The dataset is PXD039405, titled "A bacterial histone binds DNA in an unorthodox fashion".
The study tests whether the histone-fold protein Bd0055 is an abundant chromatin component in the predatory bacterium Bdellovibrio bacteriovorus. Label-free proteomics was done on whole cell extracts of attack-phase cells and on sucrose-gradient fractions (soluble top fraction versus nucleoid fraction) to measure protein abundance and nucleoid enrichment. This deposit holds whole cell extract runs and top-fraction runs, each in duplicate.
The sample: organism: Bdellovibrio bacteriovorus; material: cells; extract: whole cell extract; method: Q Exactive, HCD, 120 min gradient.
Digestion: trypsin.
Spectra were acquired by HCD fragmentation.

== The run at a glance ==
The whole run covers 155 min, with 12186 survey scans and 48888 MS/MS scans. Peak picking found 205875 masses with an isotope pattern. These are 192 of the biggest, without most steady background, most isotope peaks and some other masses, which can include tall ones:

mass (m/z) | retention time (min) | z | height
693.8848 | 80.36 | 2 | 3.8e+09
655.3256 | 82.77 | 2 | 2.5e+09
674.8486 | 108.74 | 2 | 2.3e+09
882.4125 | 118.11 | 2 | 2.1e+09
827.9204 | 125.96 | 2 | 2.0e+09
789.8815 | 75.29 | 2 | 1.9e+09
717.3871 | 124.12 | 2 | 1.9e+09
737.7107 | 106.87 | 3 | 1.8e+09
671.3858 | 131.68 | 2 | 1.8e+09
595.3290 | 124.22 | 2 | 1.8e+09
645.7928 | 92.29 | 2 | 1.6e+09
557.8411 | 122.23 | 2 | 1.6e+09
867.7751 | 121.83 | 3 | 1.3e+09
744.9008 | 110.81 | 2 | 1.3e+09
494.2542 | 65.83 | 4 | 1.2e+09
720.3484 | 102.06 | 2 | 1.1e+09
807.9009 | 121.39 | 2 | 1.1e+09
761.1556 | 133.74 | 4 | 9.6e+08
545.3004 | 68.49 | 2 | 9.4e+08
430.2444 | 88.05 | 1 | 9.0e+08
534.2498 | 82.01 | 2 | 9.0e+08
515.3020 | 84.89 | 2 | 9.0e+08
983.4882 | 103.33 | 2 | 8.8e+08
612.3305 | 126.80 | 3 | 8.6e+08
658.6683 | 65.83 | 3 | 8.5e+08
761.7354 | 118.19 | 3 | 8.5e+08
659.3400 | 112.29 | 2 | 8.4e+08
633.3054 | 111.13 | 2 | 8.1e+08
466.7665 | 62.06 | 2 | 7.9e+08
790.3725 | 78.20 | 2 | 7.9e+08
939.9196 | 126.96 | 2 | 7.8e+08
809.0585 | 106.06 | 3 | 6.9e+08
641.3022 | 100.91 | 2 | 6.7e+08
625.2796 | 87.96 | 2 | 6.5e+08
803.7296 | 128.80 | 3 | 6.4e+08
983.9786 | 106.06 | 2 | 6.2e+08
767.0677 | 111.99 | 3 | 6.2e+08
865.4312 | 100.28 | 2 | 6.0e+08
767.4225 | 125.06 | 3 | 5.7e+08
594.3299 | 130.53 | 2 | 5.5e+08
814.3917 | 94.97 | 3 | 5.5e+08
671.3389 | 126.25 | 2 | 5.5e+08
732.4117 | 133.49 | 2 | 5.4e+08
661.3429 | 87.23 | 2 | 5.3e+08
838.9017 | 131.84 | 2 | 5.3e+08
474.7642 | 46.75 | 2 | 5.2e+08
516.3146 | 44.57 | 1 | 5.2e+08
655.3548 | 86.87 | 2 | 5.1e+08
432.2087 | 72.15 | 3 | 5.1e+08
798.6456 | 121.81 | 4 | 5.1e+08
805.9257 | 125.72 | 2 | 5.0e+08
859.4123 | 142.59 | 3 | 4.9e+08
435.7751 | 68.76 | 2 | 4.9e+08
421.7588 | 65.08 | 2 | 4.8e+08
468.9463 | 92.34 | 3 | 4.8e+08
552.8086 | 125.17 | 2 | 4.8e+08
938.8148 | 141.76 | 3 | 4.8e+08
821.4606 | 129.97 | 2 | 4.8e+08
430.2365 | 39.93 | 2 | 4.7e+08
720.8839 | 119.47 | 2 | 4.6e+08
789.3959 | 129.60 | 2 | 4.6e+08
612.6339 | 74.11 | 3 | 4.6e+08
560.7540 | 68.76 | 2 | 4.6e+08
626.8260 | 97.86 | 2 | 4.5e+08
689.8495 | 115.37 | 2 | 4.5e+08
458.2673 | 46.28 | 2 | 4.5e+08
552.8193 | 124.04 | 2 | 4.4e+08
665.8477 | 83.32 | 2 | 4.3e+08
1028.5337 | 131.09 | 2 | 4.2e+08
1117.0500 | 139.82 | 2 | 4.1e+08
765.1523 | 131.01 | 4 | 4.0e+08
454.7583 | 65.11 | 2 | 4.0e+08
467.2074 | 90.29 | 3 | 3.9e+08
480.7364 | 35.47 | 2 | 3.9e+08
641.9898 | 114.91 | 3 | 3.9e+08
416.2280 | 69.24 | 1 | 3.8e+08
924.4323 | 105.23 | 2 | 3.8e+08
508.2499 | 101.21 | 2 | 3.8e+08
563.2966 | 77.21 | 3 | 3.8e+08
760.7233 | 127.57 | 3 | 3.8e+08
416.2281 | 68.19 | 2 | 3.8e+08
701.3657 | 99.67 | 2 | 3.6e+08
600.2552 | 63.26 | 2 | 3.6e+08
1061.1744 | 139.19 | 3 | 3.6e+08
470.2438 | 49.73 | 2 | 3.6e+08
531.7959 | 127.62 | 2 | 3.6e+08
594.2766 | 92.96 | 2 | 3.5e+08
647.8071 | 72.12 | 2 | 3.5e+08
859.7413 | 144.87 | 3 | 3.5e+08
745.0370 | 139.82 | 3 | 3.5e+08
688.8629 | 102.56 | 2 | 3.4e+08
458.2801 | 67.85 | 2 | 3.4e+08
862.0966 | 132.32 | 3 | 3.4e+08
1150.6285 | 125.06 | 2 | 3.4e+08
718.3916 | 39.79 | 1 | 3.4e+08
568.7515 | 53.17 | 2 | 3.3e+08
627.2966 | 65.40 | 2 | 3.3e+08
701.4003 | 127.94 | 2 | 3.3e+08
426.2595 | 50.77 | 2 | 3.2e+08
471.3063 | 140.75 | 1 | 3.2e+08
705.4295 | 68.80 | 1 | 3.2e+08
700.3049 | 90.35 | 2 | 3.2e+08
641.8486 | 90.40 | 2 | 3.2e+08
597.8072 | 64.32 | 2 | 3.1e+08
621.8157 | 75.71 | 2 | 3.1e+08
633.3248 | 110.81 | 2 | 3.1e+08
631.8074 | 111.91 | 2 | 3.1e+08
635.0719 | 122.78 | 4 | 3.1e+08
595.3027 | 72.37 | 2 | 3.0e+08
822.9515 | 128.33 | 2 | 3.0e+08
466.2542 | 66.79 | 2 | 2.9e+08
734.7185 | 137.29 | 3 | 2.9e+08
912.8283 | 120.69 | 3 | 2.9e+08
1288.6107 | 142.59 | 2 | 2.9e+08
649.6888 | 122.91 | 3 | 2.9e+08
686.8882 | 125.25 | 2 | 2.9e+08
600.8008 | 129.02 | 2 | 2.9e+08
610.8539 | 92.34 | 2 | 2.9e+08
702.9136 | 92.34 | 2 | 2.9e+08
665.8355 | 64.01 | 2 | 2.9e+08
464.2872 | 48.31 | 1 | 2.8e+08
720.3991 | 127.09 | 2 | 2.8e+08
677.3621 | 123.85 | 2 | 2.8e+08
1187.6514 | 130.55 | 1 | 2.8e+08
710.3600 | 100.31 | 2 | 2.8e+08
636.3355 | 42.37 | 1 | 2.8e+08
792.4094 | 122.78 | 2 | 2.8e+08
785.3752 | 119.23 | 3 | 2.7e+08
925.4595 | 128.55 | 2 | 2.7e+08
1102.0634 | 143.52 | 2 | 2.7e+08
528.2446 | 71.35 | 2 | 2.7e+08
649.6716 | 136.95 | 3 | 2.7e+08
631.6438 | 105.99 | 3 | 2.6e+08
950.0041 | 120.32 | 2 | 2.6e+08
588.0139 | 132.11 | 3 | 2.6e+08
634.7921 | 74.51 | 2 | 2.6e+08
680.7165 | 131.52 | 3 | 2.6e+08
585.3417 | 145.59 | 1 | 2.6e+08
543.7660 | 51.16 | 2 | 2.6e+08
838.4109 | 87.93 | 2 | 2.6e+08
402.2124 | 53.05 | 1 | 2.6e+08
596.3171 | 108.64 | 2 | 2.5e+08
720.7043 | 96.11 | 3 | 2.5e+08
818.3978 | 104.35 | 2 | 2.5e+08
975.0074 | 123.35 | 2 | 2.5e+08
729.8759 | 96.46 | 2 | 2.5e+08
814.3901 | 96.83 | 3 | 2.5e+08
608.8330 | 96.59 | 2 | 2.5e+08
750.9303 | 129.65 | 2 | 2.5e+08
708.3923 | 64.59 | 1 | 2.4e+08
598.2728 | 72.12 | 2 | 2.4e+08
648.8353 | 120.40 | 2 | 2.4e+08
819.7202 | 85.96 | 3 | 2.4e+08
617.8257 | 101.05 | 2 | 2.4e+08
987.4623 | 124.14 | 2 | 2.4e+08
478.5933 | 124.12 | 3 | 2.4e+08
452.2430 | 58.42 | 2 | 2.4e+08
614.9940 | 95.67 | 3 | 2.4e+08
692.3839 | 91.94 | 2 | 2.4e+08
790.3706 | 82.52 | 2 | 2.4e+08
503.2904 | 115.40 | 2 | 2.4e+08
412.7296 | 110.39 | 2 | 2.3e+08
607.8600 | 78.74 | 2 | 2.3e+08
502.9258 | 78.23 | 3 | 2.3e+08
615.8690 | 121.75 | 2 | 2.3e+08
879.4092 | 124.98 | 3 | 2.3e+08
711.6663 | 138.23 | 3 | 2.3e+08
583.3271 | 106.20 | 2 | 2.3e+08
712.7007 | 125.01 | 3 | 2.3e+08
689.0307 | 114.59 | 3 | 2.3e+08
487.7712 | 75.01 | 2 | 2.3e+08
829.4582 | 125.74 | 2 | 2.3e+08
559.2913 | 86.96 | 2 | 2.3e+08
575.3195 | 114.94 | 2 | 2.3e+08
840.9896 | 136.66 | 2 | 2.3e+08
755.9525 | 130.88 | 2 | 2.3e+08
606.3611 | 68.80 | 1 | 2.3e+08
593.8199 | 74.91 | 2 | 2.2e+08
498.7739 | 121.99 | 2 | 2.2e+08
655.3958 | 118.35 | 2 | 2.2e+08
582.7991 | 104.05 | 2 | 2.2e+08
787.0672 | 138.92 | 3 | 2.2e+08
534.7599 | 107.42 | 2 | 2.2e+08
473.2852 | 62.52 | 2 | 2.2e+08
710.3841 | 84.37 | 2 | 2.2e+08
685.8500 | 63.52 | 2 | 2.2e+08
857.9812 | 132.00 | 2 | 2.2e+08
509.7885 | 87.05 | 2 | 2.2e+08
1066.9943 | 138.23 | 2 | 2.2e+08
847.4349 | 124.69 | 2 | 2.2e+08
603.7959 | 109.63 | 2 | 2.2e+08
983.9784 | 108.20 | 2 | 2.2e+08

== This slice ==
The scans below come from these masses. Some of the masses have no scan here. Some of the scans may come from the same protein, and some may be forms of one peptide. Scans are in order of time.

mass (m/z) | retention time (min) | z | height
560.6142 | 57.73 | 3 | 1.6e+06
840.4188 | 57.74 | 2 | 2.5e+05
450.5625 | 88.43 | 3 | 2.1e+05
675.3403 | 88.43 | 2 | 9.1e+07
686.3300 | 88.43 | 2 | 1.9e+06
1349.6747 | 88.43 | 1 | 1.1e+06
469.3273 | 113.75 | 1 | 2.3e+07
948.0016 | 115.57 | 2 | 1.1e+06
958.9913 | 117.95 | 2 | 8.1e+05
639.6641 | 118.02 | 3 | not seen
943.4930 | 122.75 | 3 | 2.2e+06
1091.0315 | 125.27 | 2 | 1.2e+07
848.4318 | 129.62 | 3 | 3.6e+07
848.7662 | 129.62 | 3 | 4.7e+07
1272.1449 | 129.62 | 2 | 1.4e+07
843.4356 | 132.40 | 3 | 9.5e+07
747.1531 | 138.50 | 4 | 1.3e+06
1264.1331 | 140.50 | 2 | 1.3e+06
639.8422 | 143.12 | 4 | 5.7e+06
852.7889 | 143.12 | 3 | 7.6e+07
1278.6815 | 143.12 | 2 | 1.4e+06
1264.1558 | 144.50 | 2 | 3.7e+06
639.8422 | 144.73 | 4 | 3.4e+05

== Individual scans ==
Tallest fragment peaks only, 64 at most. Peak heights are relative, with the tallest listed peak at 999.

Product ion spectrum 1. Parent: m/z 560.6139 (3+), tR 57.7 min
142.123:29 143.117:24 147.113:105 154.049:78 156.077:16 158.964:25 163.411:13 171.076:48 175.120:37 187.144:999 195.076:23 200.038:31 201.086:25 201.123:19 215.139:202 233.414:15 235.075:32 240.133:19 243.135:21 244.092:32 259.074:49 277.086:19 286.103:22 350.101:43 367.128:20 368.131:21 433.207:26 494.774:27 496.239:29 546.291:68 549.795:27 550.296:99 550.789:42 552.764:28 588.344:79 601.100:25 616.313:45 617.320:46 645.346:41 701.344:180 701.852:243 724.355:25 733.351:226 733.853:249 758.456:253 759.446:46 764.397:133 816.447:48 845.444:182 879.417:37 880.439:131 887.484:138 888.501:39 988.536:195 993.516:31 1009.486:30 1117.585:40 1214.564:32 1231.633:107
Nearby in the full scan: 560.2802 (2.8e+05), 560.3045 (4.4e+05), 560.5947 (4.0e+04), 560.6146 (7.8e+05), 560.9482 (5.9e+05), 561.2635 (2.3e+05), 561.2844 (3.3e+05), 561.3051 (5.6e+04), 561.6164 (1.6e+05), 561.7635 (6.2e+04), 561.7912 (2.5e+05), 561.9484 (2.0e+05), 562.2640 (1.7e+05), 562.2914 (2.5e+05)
Fragment ions:
147.113 y1
588.344 y5
758.456 y7
887.484 y8
988.536 y9
494.774 y9^2
1231.633 y11
616.313 y11^2
733.351 y13^2
215.139 b2
549.795 y10-H2O^2
550.296 y10-NH3^2
724.355 y13-H2O^2
187.144 a2
201.123 int IS
235.075 int SM[Oxidation]
244.092 int DQ
350.101 int SM[Oxidation]D
733.853 y13^2 13C
Putative IDs: {"TISM[Oxidation]DQTEGLVRGEK": 0.99}
Protein: ATP synthase subunit beta (atpD, Q6MGM7)

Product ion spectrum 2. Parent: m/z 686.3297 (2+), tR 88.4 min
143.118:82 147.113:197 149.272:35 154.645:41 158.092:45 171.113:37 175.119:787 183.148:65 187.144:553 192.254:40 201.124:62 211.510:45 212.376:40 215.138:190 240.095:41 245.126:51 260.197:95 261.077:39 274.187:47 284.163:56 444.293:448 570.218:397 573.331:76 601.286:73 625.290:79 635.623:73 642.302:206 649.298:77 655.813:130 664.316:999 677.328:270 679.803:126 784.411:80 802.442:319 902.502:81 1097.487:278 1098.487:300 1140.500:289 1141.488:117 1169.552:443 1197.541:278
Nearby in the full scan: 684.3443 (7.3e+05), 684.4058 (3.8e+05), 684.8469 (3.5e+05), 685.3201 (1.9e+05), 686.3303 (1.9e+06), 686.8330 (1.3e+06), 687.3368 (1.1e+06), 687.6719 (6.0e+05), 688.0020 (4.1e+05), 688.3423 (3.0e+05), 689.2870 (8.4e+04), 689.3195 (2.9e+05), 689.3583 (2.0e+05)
Fragment ions:
175.119 y1
274.187 y2
444.293 y4
573.331 y5
802.442 y7
215.138 b2
570.218 b5
1098.487 b10
1197.541 b11
158.092 y1-NH3
1140.500 y10-NH3
284.163 b3-H2O
187.144 a2
1169.552 a11
677.328 precursor-H2O^2
143.118 int GL-CO
171.113 int GL
201.124 int IS
Putative IDs: {"TISMDQTEGLVR + a sodium ion in place of a proton (+21.982 Da) (site open)": 0.90}
Protein: ATP synthase subunit beta (atpD, Q6MGM7)

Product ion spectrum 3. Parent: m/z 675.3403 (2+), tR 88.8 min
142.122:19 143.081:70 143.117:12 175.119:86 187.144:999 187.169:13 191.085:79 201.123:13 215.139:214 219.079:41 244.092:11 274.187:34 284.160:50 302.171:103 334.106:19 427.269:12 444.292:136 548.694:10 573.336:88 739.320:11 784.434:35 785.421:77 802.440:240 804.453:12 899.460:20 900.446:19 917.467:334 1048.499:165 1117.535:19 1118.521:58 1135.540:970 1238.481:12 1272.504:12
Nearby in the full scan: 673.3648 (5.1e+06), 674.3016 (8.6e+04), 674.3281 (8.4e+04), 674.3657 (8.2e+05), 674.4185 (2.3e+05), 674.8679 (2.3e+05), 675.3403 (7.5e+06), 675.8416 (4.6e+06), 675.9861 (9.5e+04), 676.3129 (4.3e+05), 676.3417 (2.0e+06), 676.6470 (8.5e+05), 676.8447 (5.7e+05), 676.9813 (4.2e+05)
Relative to scan 2, this peptide measures about 21.98 Da lighter. Shared peaks include scan 2's b2, y1, y2, y4, y5 and y7.
Fragment ions:
175.119 y1
274.187 y2
444.292 y4
573.336 y5
802.440 y7
917.467 y8
1048.499 y9
1135.540 y10
215.139 b2
302.171 b3
427.269 y4-NH3
784.434 y7-H2O
785.421 y7-NH3
899.460 y8-H2O
900.446 y8-NH3
1117.535 y10-H2O
1118.521 y10-NH3
284.160 b3-H2O
187.144 a2
191.085 int SM-CO
201.123 int IS
219.079 int SM
244.092 int DQ
334.106 int SMD
Putative IDs: {"TISMDQTEGLVR": 0.99}
Protein: ATP synthase subunit beta (atpD, Q6MGM7)

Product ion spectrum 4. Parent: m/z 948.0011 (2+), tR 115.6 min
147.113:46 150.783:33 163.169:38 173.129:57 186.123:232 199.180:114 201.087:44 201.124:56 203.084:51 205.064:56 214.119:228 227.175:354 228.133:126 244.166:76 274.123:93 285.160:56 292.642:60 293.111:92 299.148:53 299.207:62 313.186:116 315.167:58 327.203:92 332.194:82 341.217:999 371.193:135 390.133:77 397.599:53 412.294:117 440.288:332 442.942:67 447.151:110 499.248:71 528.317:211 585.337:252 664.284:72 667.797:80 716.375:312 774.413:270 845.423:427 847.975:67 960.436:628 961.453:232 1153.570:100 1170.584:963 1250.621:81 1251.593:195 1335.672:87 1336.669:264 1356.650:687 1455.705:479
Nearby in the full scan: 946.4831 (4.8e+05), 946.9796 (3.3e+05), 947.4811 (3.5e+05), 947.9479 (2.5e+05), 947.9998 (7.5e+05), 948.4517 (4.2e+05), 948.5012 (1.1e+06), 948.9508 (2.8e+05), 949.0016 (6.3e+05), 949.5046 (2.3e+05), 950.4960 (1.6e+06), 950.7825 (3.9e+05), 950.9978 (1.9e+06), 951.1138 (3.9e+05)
Fragment ions:
147.113 y1
332.194 y3
528.317 y5
585.337 y6
716.375 y7
845.423 y8
960.436 y9
1170.584 y11
1356.650 y13
1455.705 y14
227.175 b2
341.217 b3
440.288 b4
201.124 y2-NH3
315.167 y3-NH3
1153.570 y11-NH3
199.180 a2
412.294 a4
186.123 int NV-CO
214.119 int NV
228.133 int IN
313.186 int NVV
327.203 int INV
Putative IDs: {"IINVVGEPIDEMGPVNAK": 0.99}
Protein: ATP synthase subunit beta (atpD, Q6MGM7)

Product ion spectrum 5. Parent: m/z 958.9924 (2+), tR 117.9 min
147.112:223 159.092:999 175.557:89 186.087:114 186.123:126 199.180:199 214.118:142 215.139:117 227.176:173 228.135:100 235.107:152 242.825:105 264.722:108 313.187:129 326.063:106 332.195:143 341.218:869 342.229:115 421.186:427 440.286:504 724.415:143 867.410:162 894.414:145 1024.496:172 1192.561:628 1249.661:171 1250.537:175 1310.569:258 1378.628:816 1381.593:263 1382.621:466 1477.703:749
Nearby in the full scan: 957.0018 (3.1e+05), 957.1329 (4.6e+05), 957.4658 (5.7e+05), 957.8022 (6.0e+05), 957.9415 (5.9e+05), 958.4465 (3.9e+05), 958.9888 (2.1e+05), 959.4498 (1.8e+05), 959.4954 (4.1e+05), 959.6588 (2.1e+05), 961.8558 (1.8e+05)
Fragment ions:
147.112 y1
332.195 y3
867.410 y8
1192.561 y11
1378.628 y13
1477.703 y14
227.176 b2
341.218 b3
440.286 b4
199.180 a2
186.087 int NA
186.123 int NV-CO
214.118 int NV
228.135 int IN
313.187 int NVV
Putative IDs: {"IINVVGEPIDEMGPVNAK with a sodium ion in place of a proton (+21.982 Da) (unlocalised)": 0.40}
Protein: ATP synthase subunit beta (atpD, Q6MGM7), if the peptide is right

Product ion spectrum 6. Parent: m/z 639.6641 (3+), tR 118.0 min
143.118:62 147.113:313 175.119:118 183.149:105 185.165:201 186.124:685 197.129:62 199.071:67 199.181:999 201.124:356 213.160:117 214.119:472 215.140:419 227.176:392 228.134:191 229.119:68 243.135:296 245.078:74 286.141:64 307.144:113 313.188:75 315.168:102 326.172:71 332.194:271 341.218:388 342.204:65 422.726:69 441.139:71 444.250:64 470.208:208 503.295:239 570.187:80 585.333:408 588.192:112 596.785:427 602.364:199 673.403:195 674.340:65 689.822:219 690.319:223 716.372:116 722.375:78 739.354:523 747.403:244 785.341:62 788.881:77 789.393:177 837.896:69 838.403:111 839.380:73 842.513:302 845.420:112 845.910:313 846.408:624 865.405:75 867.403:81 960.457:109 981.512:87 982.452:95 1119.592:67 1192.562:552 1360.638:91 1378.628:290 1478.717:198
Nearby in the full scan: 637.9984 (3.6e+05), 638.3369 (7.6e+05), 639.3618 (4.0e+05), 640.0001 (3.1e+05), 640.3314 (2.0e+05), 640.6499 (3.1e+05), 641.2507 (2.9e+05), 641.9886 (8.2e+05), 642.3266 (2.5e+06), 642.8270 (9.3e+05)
Relative to scan 4, the neutral mass is about 21.98 Da heavier. Shared peaks include that scan's b2, b3, y1, y3, y6, y7, y8 and y9. Shifted by that mass: scan 4's y13 to 1378.628.
Fragment ions:
147.113 y1
332.194 y3
585.333 y6
716.372 y7
845.420 y8
960.457 y9
1378.628 y13
689.822 y13^2
739.354 y14^2
788.881 y15^2
845.910 y16^2
227.176 b2
341.218 b3
747.403 b7
201.124 y2-NH3
315.168 y3-NH3
1360.638 y13-H2O
199.181 a2
186.124 int NV-CO
197.129 int PV
214.119 int NV
228.134 int IN
229.119 int ID
245.078 int DE
313.188 int NVV
326.172 int PID
690.319 y13^2 13C
846.408 y16^2 13C
Putative IDs: {"IINVVGEPIDEMGPVNAK, carrying a sodium ion in place of a proton (+21.982 Da) at an undetermined site": 0.90}
Protein: ATP synthase subunit beta (atpD, Q6MGM7)

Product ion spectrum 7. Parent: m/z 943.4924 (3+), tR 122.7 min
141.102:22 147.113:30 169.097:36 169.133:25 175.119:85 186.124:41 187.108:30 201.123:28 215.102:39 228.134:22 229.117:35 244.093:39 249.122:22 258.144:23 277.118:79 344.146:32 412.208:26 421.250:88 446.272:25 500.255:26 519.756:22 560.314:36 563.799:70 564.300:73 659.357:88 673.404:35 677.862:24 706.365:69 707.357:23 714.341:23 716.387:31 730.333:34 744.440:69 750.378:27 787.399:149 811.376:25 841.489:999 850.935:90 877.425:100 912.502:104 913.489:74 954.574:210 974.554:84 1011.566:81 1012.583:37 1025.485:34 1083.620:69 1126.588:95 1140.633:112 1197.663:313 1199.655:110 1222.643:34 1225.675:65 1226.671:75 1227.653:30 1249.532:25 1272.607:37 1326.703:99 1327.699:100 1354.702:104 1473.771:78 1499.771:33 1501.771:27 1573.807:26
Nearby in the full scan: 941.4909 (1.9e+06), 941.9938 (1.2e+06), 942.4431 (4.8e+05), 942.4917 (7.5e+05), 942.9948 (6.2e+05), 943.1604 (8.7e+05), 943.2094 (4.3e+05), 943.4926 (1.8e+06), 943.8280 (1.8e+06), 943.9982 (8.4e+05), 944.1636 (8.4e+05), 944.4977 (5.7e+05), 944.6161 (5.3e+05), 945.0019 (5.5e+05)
Fragment ions:
175.119 y1
446.272 y4
560.314 y5
673.404 y6
744.440 y7
841.489 y8
421.250 y8^2
954.574 y9
1083.620 y10
1140.633 y11
1197.663 y12
1326.703 y13
1473.771 y14
913.489 b8
564.300 b10^2
1327.699 b25^2
141.102 int PA-CO
169.097 int PA
187.108 int VD-CO
201.123 int VE-CO
215.102 int VD
228.134 int QV
229.117 int VE
244.093 int EGG
249.122 int EF-CO
277.118 int EF
344.146 int DVE
Putative IDs: {"VK[Carboxymethyl]QVM[Oxidation]GPVVDVEFEGGELPAINSALR": 0.35}
Protein: ATP synthase subunit beta (atpD, Q6MGM7), if the peptide is right

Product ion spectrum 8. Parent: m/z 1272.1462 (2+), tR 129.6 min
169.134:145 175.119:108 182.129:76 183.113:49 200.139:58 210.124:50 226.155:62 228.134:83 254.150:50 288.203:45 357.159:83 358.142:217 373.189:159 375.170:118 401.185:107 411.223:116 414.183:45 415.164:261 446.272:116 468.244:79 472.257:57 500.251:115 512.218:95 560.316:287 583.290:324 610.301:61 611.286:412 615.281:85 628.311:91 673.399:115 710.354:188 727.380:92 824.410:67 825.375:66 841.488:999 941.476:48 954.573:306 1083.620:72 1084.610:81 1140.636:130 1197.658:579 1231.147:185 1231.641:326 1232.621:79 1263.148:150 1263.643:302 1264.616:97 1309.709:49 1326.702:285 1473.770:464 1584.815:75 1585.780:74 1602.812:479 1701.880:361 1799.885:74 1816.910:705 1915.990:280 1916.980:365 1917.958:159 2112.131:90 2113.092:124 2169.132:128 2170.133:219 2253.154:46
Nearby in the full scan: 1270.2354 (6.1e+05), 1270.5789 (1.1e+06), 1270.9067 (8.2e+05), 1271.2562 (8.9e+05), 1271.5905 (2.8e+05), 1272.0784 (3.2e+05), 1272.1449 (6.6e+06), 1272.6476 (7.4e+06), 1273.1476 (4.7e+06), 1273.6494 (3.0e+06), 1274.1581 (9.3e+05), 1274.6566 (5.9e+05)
Fragment ions:
175.119 y1
288.203 y2
446.272 y4
560.316 y5
673.399 y6
841.488 y8
954.573 y9
1083.620 y10
1140.636 y11
1197.658 y12
1326.702 y13
1473.770 y14
1602.812 y15
1701.880 y16
1816.910 y17
1915.990 y18
2169.132 y21
228.134 b2
375.170 b3
628.311 b6
727.380 b7
941.476 b9
1584.815 y15-H2O
1585.780 y15-NH3
210.124 b2-H2O
357.159 b3-H2O
358.142 b3-NH3
414.183 b4-H2O
415.164 b4-NH3
512.218 b5-NH3
610.301 b6-H2O
611.286 b6-NH3
710.354 b7-NH3
825.375 b8-NH3
200.139 a2
1263.148 precursor-H2O^2
254.150 int GPV
401.185 int VM[Oxidation]GP
411.223 int PVVD
1263.643 precursor-H2O^2 13C
1916.980 y18 13C
2170.133 y21 13C
Putative IDs: {"QVM[Oxidation]GPVVDVEFEGGELPAINSALR": 0.99}
Protein: ATP synthase subunit beta (atpD, Q6MGM7)

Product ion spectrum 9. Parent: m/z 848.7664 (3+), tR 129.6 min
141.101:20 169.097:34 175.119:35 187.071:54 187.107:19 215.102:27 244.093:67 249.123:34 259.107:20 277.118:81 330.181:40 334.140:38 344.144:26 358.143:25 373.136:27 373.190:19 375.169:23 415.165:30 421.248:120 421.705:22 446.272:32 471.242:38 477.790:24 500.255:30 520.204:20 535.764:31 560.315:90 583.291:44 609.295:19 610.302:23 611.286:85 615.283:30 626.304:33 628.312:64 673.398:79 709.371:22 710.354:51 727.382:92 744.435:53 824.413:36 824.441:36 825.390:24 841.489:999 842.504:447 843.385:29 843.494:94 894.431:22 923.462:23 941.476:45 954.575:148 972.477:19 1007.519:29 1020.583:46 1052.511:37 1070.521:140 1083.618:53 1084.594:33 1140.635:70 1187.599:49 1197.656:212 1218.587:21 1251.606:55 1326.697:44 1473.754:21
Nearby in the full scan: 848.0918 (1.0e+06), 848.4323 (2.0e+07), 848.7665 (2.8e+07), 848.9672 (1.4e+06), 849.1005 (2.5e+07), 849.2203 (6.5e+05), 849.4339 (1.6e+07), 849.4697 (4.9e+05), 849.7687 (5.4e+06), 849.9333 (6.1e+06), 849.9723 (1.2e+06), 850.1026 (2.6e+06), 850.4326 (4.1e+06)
Fragment ions:
175.119 y1
446.272 y4
560.315 y5
673.398 y6
744.435 y7
841.489 y8
421.248 y8^2
954.575 y9
477.790 y9^2
1083.618 y10
1140.635 y11
1197.656 y12
1326.697 y13
375.169 b3
628.312 b6
727.382 b7
941.476 b9
1070.521 b10
358.143 b3-NH3
415.165 b4-NH3
610.302 b6-H2O
611.286 b6-NH3
709.371 b7-H2O
710.354 b7-NH3
923.462 b9-H2O
1052.511 b10-H2O
141.101 int PA-CO
169.097 int PA
187.071 int EG
187.107 int VD-CO
215.102 int VD
244.093 int EGG
249.123 int EF-CO
259.107 int EF-H2O
277.118 int EF
334.140 int FEG
344.144 int DVE
373.136 int EGGE
Putative IDs: {"QVM[Oxidation]GPVVDVEFEGGELPAINSALR selected as M+1": 0.99}
Protein: ATP synthase subunit beta (atpD, Q6MGM7)

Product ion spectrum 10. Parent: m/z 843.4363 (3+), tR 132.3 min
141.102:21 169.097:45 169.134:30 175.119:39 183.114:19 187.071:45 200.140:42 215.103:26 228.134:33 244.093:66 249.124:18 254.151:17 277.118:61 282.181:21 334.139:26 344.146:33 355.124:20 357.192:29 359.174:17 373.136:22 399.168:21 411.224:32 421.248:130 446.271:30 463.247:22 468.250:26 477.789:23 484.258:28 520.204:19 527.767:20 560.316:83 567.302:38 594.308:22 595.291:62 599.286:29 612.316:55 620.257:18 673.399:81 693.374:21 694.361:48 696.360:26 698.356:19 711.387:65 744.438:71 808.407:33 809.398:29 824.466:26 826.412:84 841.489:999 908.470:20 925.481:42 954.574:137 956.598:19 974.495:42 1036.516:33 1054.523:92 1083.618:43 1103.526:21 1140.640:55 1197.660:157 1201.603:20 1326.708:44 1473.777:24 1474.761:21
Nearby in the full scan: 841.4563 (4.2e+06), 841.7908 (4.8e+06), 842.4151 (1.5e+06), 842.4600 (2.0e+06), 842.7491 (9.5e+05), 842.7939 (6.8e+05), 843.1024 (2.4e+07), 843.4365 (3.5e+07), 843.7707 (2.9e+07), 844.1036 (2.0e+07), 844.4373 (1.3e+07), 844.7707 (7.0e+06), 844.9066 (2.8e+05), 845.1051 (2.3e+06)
Fragment ions:
175.119 y1
446.271 y4
560.316 y5
673.399 y6
744.438 y7
841.489 y8
421.248 y8^2
954.574 y9
477.789 y9^2
1083.618 y10
1140.640 y11
1197.660 y12
1326.708 y13
1473.777 y14
228.134 b2
359.174 b3
612.316 b6
711.387 b7
826.412 b8
925.481 b9
1054.523 b10
1201.603 b11
824.466 y8-NH3
399.168 b4-NH3
594.308 b6-H2O
595.291 b6-NH3
693.374 b7-H2O
694.361 b7-NH3
808.407 b8-H2O
1036.516 b10-H2O
200.140 a2
141.102 int PA-CO
169.097 int PA
187.071 int EG
215.103 int VD
244.093 int EGG
249.124 int EF-CO
254.151 int GPV
277.118 int EF
282.181 int LPA
334.139 int FEG
344.146 int DVE
373.136 int EGGE
411.224 int PVVD
Putative IDs: {"QVMGPVVDVEFEGGELPAINSALR selected as M+1": 0.99}
Protein: ATP synthase subunit beta (atpD, Q6MGM7)

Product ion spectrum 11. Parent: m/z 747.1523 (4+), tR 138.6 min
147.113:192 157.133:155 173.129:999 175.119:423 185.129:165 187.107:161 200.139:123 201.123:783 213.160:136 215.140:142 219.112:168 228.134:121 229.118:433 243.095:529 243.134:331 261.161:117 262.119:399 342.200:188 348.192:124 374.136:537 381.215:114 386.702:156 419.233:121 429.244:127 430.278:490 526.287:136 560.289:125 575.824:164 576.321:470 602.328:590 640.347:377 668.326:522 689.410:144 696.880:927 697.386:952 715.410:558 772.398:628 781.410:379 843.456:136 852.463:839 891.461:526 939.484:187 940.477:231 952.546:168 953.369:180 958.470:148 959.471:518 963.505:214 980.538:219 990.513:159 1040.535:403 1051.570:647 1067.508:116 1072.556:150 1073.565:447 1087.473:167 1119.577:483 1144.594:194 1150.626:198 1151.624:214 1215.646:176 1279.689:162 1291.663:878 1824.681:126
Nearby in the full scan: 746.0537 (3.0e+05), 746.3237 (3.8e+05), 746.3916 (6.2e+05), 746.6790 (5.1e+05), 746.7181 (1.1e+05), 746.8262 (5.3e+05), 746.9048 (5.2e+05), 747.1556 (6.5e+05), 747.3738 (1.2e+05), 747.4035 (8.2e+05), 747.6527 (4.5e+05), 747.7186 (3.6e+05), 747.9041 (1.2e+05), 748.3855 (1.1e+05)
Fragment ions:
175.119 y1
430.278 y4
602.328 y6
715.410 y7
852.463 y8
980.538 y9
1051.570 y10
526.287 y10^2
1150.626 y11
575.824 y11^2
1279.689 y12
640.347 y12^2
696.880 y13^2
187.107 b2
429.244 b4
576.321 b5
689.410 b6
891.461 b8
990.513 b9
1119.577 b10
560.289 b10^2
697.386 y7-H2O
963.505 y9-NH3
173.129 int IS-CO
200.139 int NL-CO
201.123 int IS
213.160 int LV
215.140 int LE-CO
228.134 int NL
229.118 int VE
243.134 int LE
261.161 int FI
262.119 int FN
348.192 int FIS
1151.624 y11 13C
Putative IDs: {"VSNKFISDVEFNLVLEVAQHLGDGVVR selected as M+1": 0.98}
Protein: ATP synthase subunit beta (atpD, Q6MGM7)

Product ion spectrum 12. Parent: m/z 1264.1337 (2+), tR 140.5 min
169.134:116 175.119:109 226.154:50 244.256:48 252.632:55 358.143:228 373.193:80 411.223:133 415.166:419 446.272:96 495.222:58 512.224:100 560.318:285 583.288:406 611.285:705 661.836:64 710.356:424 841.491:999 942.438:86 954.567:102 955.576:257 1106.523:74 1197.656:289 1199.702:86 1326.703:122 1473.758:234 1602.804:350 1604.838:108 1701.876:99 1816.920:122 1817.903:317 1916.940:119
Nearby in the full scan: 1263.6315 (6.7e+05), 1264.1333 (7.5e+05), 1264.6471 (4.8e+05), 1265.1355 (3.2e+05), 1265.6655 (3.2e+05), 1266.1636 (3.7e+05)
Compared with scan 8, the neutral mass is about 16.02 Da lighter. Shared peaks include scan 8's y8, y9, y12, y13, y14, y15, y16 and y17.
Fragment ions:
175.119 y1
446.272 y4
560.318 y5
841.491 y8
954.567 y9
1197.656 y12
1326.703 y13
1473.758 y14
1602.804 y15
1701.876 y16
1816.920 y17
411.223 int PVVD
Putative IDs: {"QVMGPVVDVEFEGGELPAINSALR": 0.90}
Protein: ATP synthase subunit beta (atpD, Q6MGM7)

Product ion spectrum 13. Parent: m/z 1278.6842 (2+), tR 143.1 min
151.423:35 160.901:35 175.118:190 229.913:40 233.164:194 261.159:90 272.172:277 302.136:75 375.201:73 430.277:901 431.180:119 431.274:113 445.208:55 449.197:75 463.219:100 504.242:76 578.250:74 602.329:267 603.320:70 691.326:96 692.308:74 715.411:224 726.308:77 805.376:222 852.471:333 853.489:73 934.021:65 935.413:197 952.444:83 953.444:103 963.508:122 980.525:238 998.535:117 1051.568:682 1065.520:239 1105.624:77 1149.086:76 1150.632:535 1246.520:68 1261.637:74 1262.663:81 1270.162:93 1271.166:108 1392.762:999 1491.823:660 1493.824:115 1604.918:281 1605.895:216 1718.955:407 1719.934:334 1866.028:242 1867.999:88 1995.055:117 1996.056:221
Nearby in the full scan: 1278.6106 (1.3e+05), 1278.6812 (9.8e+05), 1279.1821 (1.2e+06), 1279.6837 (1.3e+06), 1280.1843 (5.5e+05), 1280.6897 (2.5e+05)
Fragment ions:
175.118 y1
430.277 y4
602.329 y6
715.411 y7
852.471 y8
980.525 y9
1051.568 y10
1150.632 y11
1392.762 y13
1491.823 y14
1604.918 y15
1718.955 y16
1866.028 y17
1995.055 y18
261.159 b2
463.219 b4
691.326 b6
952.444 b8
1065.520 b9
963.508 y9-NH3
1262.663 y12-NH3
445.208 b4-H2O
935.413 b8-NH3
233.164 a2
1270.162 precursor-NH3^2
302.136 int SDV
375.201 int FNL
431.180 int SDVE
504.242 int EFNL
1996.056 y18 13C
Putative IDs: {"FISDVEFNLVLEVAQHLGDGVVR": 0.90}
Protein: ATP synthase subunit beta (atpD, Q6MGM7)

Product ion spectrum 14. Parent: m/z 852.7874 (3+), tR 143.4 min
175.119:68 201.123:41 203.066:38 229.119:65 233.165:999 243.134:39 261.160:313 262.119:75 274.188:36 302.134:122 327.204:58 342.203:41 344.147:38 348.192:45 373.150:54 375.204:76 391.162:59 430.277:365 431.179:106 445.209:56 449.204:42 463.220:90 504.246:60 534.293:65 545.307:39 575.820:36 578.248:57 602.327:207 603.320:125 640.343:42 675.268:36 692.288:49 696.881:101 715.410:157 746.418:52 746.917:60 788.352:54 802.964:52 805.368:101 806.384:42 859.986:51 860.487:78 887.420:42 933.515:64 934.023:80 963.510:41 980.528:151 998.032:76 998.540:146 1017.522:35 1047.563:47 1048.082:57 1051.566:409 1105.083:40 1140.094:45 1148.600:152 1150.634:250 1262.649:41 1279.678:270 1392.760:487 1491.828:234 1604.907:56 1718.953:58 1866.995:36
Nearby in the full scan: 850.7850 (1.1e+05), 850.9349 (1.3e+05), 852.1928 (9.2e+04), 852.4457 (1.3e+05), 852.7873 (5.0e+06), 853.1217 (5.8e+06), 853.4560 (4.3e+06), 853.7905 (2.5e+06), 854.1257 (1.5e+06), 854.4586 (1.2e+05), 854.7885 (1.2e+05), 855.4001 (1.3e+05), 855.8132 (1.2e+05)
Same neutral mass as scan 13, at another charge and at about the same time. The peaks in common include that scan's y7, y9, y10, y11, y13, y14, y15 and y16.
Fragment ions:
175.119 y1
274.188 y2
430.277 y4
545.307 y5
602.327 y6
715.410 y7
980.528 y9
1051.566 y10
1150.634 y11
575.820 y11^2
1279.678 y12
640.343 y12^2
1392.760 y13
696.881 y13^2
1491.828 y14
746.418 y14^2
1604.907 y15
802.964 y15^2
1718.953 y16
859.986 y16^2
933.515 y17^2
998.032 y18^2
1047.563 y19^2
1105.083 y20^2
1148.600 y21^2
261.160 b2
348.192 b3
463.220 b4
963.510 y9-NH3
1262.649 y12-NH3
1140.094 y21-NH3^2
445.209 b4-H2O
233.165 a2
201.123 int IS
203.066 int SD
229.119 int VE
243.134 int LE
262.119 int FN
302.134 int SDV
327.204 int NLV
342.203 int VLE
344.147 int DVE
373.150 int EFN-H2O
375.204 int FNL
391.162 int EFN
431.179 int SDVE
504.246 int EFNL
746.917 y14^2 13C
860.487 y16^2 13C
934.023 y17^2 13C
998.540 y18^2 13C
Putative IDs: {"FISDVEFNLVLEVAQHLGDGVVR": 0.99}
Protein: ATP synthase subunit beta (atpD, Q6MGM7)

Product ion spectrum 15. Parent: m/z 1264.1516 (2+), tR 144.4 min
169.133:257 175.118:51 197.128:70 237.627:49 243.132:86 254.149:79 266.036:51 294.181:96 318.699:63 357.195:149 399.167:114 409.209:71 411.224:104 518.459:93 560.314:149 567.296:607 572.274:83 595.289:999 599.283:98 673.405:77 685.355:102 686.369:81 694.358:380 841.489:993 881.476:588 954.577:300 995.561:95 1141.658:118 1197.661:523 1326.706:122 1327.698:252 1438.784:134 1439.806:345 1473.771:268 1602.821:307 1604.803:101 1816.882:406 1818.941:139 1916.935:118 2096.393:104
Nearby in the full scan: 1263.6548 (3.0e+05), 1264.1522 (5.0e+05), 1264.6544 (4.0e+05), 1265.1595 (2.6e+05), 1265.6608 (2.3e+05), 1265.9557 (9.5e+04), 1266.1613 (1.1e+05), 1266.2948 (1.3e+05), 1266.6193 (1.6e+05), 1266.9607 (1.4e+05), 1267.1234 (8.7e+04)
The same precursor as scan 12, but 4 min later. The peaks in common include that scan's y5, y8, y9, y12, y13, y14, y15 and y17.
Fragment ions:
175.118 y1
560.314 y5
673.405 y6
841.489 y8
954.577 y9
1197.661 y12
1326.706 y13
1473.771 y14
1602.821 y15
1816.882 y17
399.167 b4-NH3
595.289 b6-NH3
694.358 b7-NH3
169.133 int PV-CO
197.128 int PV
243.132 int EL
254.149 int GPV
411.224 int PVVD
Putative IDs: {"QVMGPVVDVEFEGGELPAINSALR": 0.90}
Protein: ATP synthase subunit beta (atpD, Q6MGM7)

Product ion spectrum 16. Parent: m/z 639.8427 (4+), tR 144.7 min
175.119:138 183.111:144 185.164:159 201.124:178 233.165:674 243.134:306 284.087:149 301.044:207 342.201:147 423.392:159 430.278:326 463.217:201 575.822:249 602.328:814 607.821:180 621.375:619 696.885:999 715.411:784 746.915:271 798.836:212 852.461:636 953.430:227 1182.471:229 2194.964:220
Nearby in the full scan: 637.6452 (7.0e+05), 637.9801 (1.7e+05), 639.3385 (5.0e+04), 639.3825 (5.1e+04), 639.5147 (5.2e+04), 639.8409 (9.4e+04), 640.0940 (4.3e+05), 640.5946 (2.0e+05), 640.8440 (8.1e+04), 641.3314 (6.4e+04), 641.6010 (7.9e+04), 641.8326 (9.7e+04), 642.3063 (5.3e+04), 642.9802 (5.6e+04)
Same neutral mass as scan 14, in a different charge state. The peaks in common include that scan's b4, y1, y4, y6, y7, y11^2 and y13^2.
Fragment ions:
175.119 y1
430.278 y4
602.328 y6
715.411 y7
575.822 y11^2
696.885 y13^2
463.217 b4
233.165 a2
183.111 int IS-H2O
201.124 int IS
243.134 int LE
342.201 int VLE
Putative IDs: {"FISDVEFNLVLEVAQHLGDGVVR": 0.90}
Protein: ATP synthase subunit beta (atpD, Q6MGM7)

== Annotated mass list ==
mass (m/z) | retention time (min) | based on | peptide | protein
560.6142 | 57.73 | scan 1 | TISM[Oxidation]DQTEGLVRGEK | atpD
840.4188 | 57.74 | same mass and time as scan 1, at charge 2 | TISM[Oxidation]DQTEGLVRGEK | atpD
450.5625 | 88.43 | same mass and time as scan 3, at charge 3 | TISMDQTEGLVR | atpD
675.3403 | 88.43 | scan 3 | TISMDQTEGLVR | atpD
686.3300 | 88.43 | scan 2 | TISMDQTEGLVR + a sodium ion in place of a proton (+21.982 Da) (site open) | atpD
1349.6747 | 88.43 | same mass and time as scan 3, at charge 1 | TISMDQTEGLVR | atpD
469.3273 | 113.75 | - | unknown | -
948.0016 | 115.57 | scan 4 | IINVVGEPIDEMGPVNAK | atpD
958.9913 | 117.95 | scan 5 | IINVVGEPIDEMGPVNAK, carrying a sodium ion in place of a proton (+21.982 Da) at an undetermined site (only a guess) | atpD, if the peptide is right
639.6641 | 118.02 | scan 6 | IINVVGEPIDEMGPVNAK plus a sodium ion in place of a proton (+21.982 Da), site not determined | atpD
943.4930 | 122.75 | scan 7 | VK[Carboxymethyl]QVM[Oxidation]GPVVDVEFEGGELPAINSALR (only a guess) | atpD, if the peptide is right
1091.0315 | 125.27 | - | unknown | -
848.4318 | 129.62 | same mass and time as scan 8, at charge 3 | QVM[Oxidation]GPVVDVEFEGGELPAINSALR | atpD
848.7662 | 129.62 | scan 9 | QVM[Oxidation]GPVVDVEFEGGELPAINSALR selected as M+1 | atpD
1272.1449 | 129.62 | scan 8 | QVM[Oxidation]GPVVDVEFEGGELPAINSALR | atpD
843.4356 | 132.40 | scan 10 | QVMGPVVDVEFEGGELPAINSALR selected as M+1 | atpD
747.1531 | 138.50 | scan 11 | VSNKFISDVEFNLVLEVAQHLGDGVVR selected as M+1 | atpD
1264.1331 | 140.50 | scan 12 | QVMGPVVDVEFEGGELPAINSALR | atpD
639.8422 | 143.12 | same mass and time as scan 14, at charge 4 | FISDVEFNLVLEVAQHLGDGVVR | atpD
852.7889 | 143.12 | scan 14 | FISDVEFNLVLEVAQHLGDGVVR | atpD
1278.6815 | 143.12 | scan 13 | FISDVEFNLVLEVAQHLGDGVVR | atpD
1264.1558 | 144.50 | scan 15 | QVMGPVVDVEFEGGELPAINSALR | atpD
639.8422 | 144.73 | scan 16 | FISDVEFNLVLEVAQHLGDGVVR | atpD

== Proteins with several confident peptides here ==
- Scans 1, 2, 3, 4, 6, 8, 9, 10, 11, 12, 13, 14, 15 and 16: 6 peptides of ATP synthase subunit beta (atpD, Q6MGM7). These scans cover residues 8-73 and 93-110 of its 468 residues. Scans 5 and 7 may belong here too.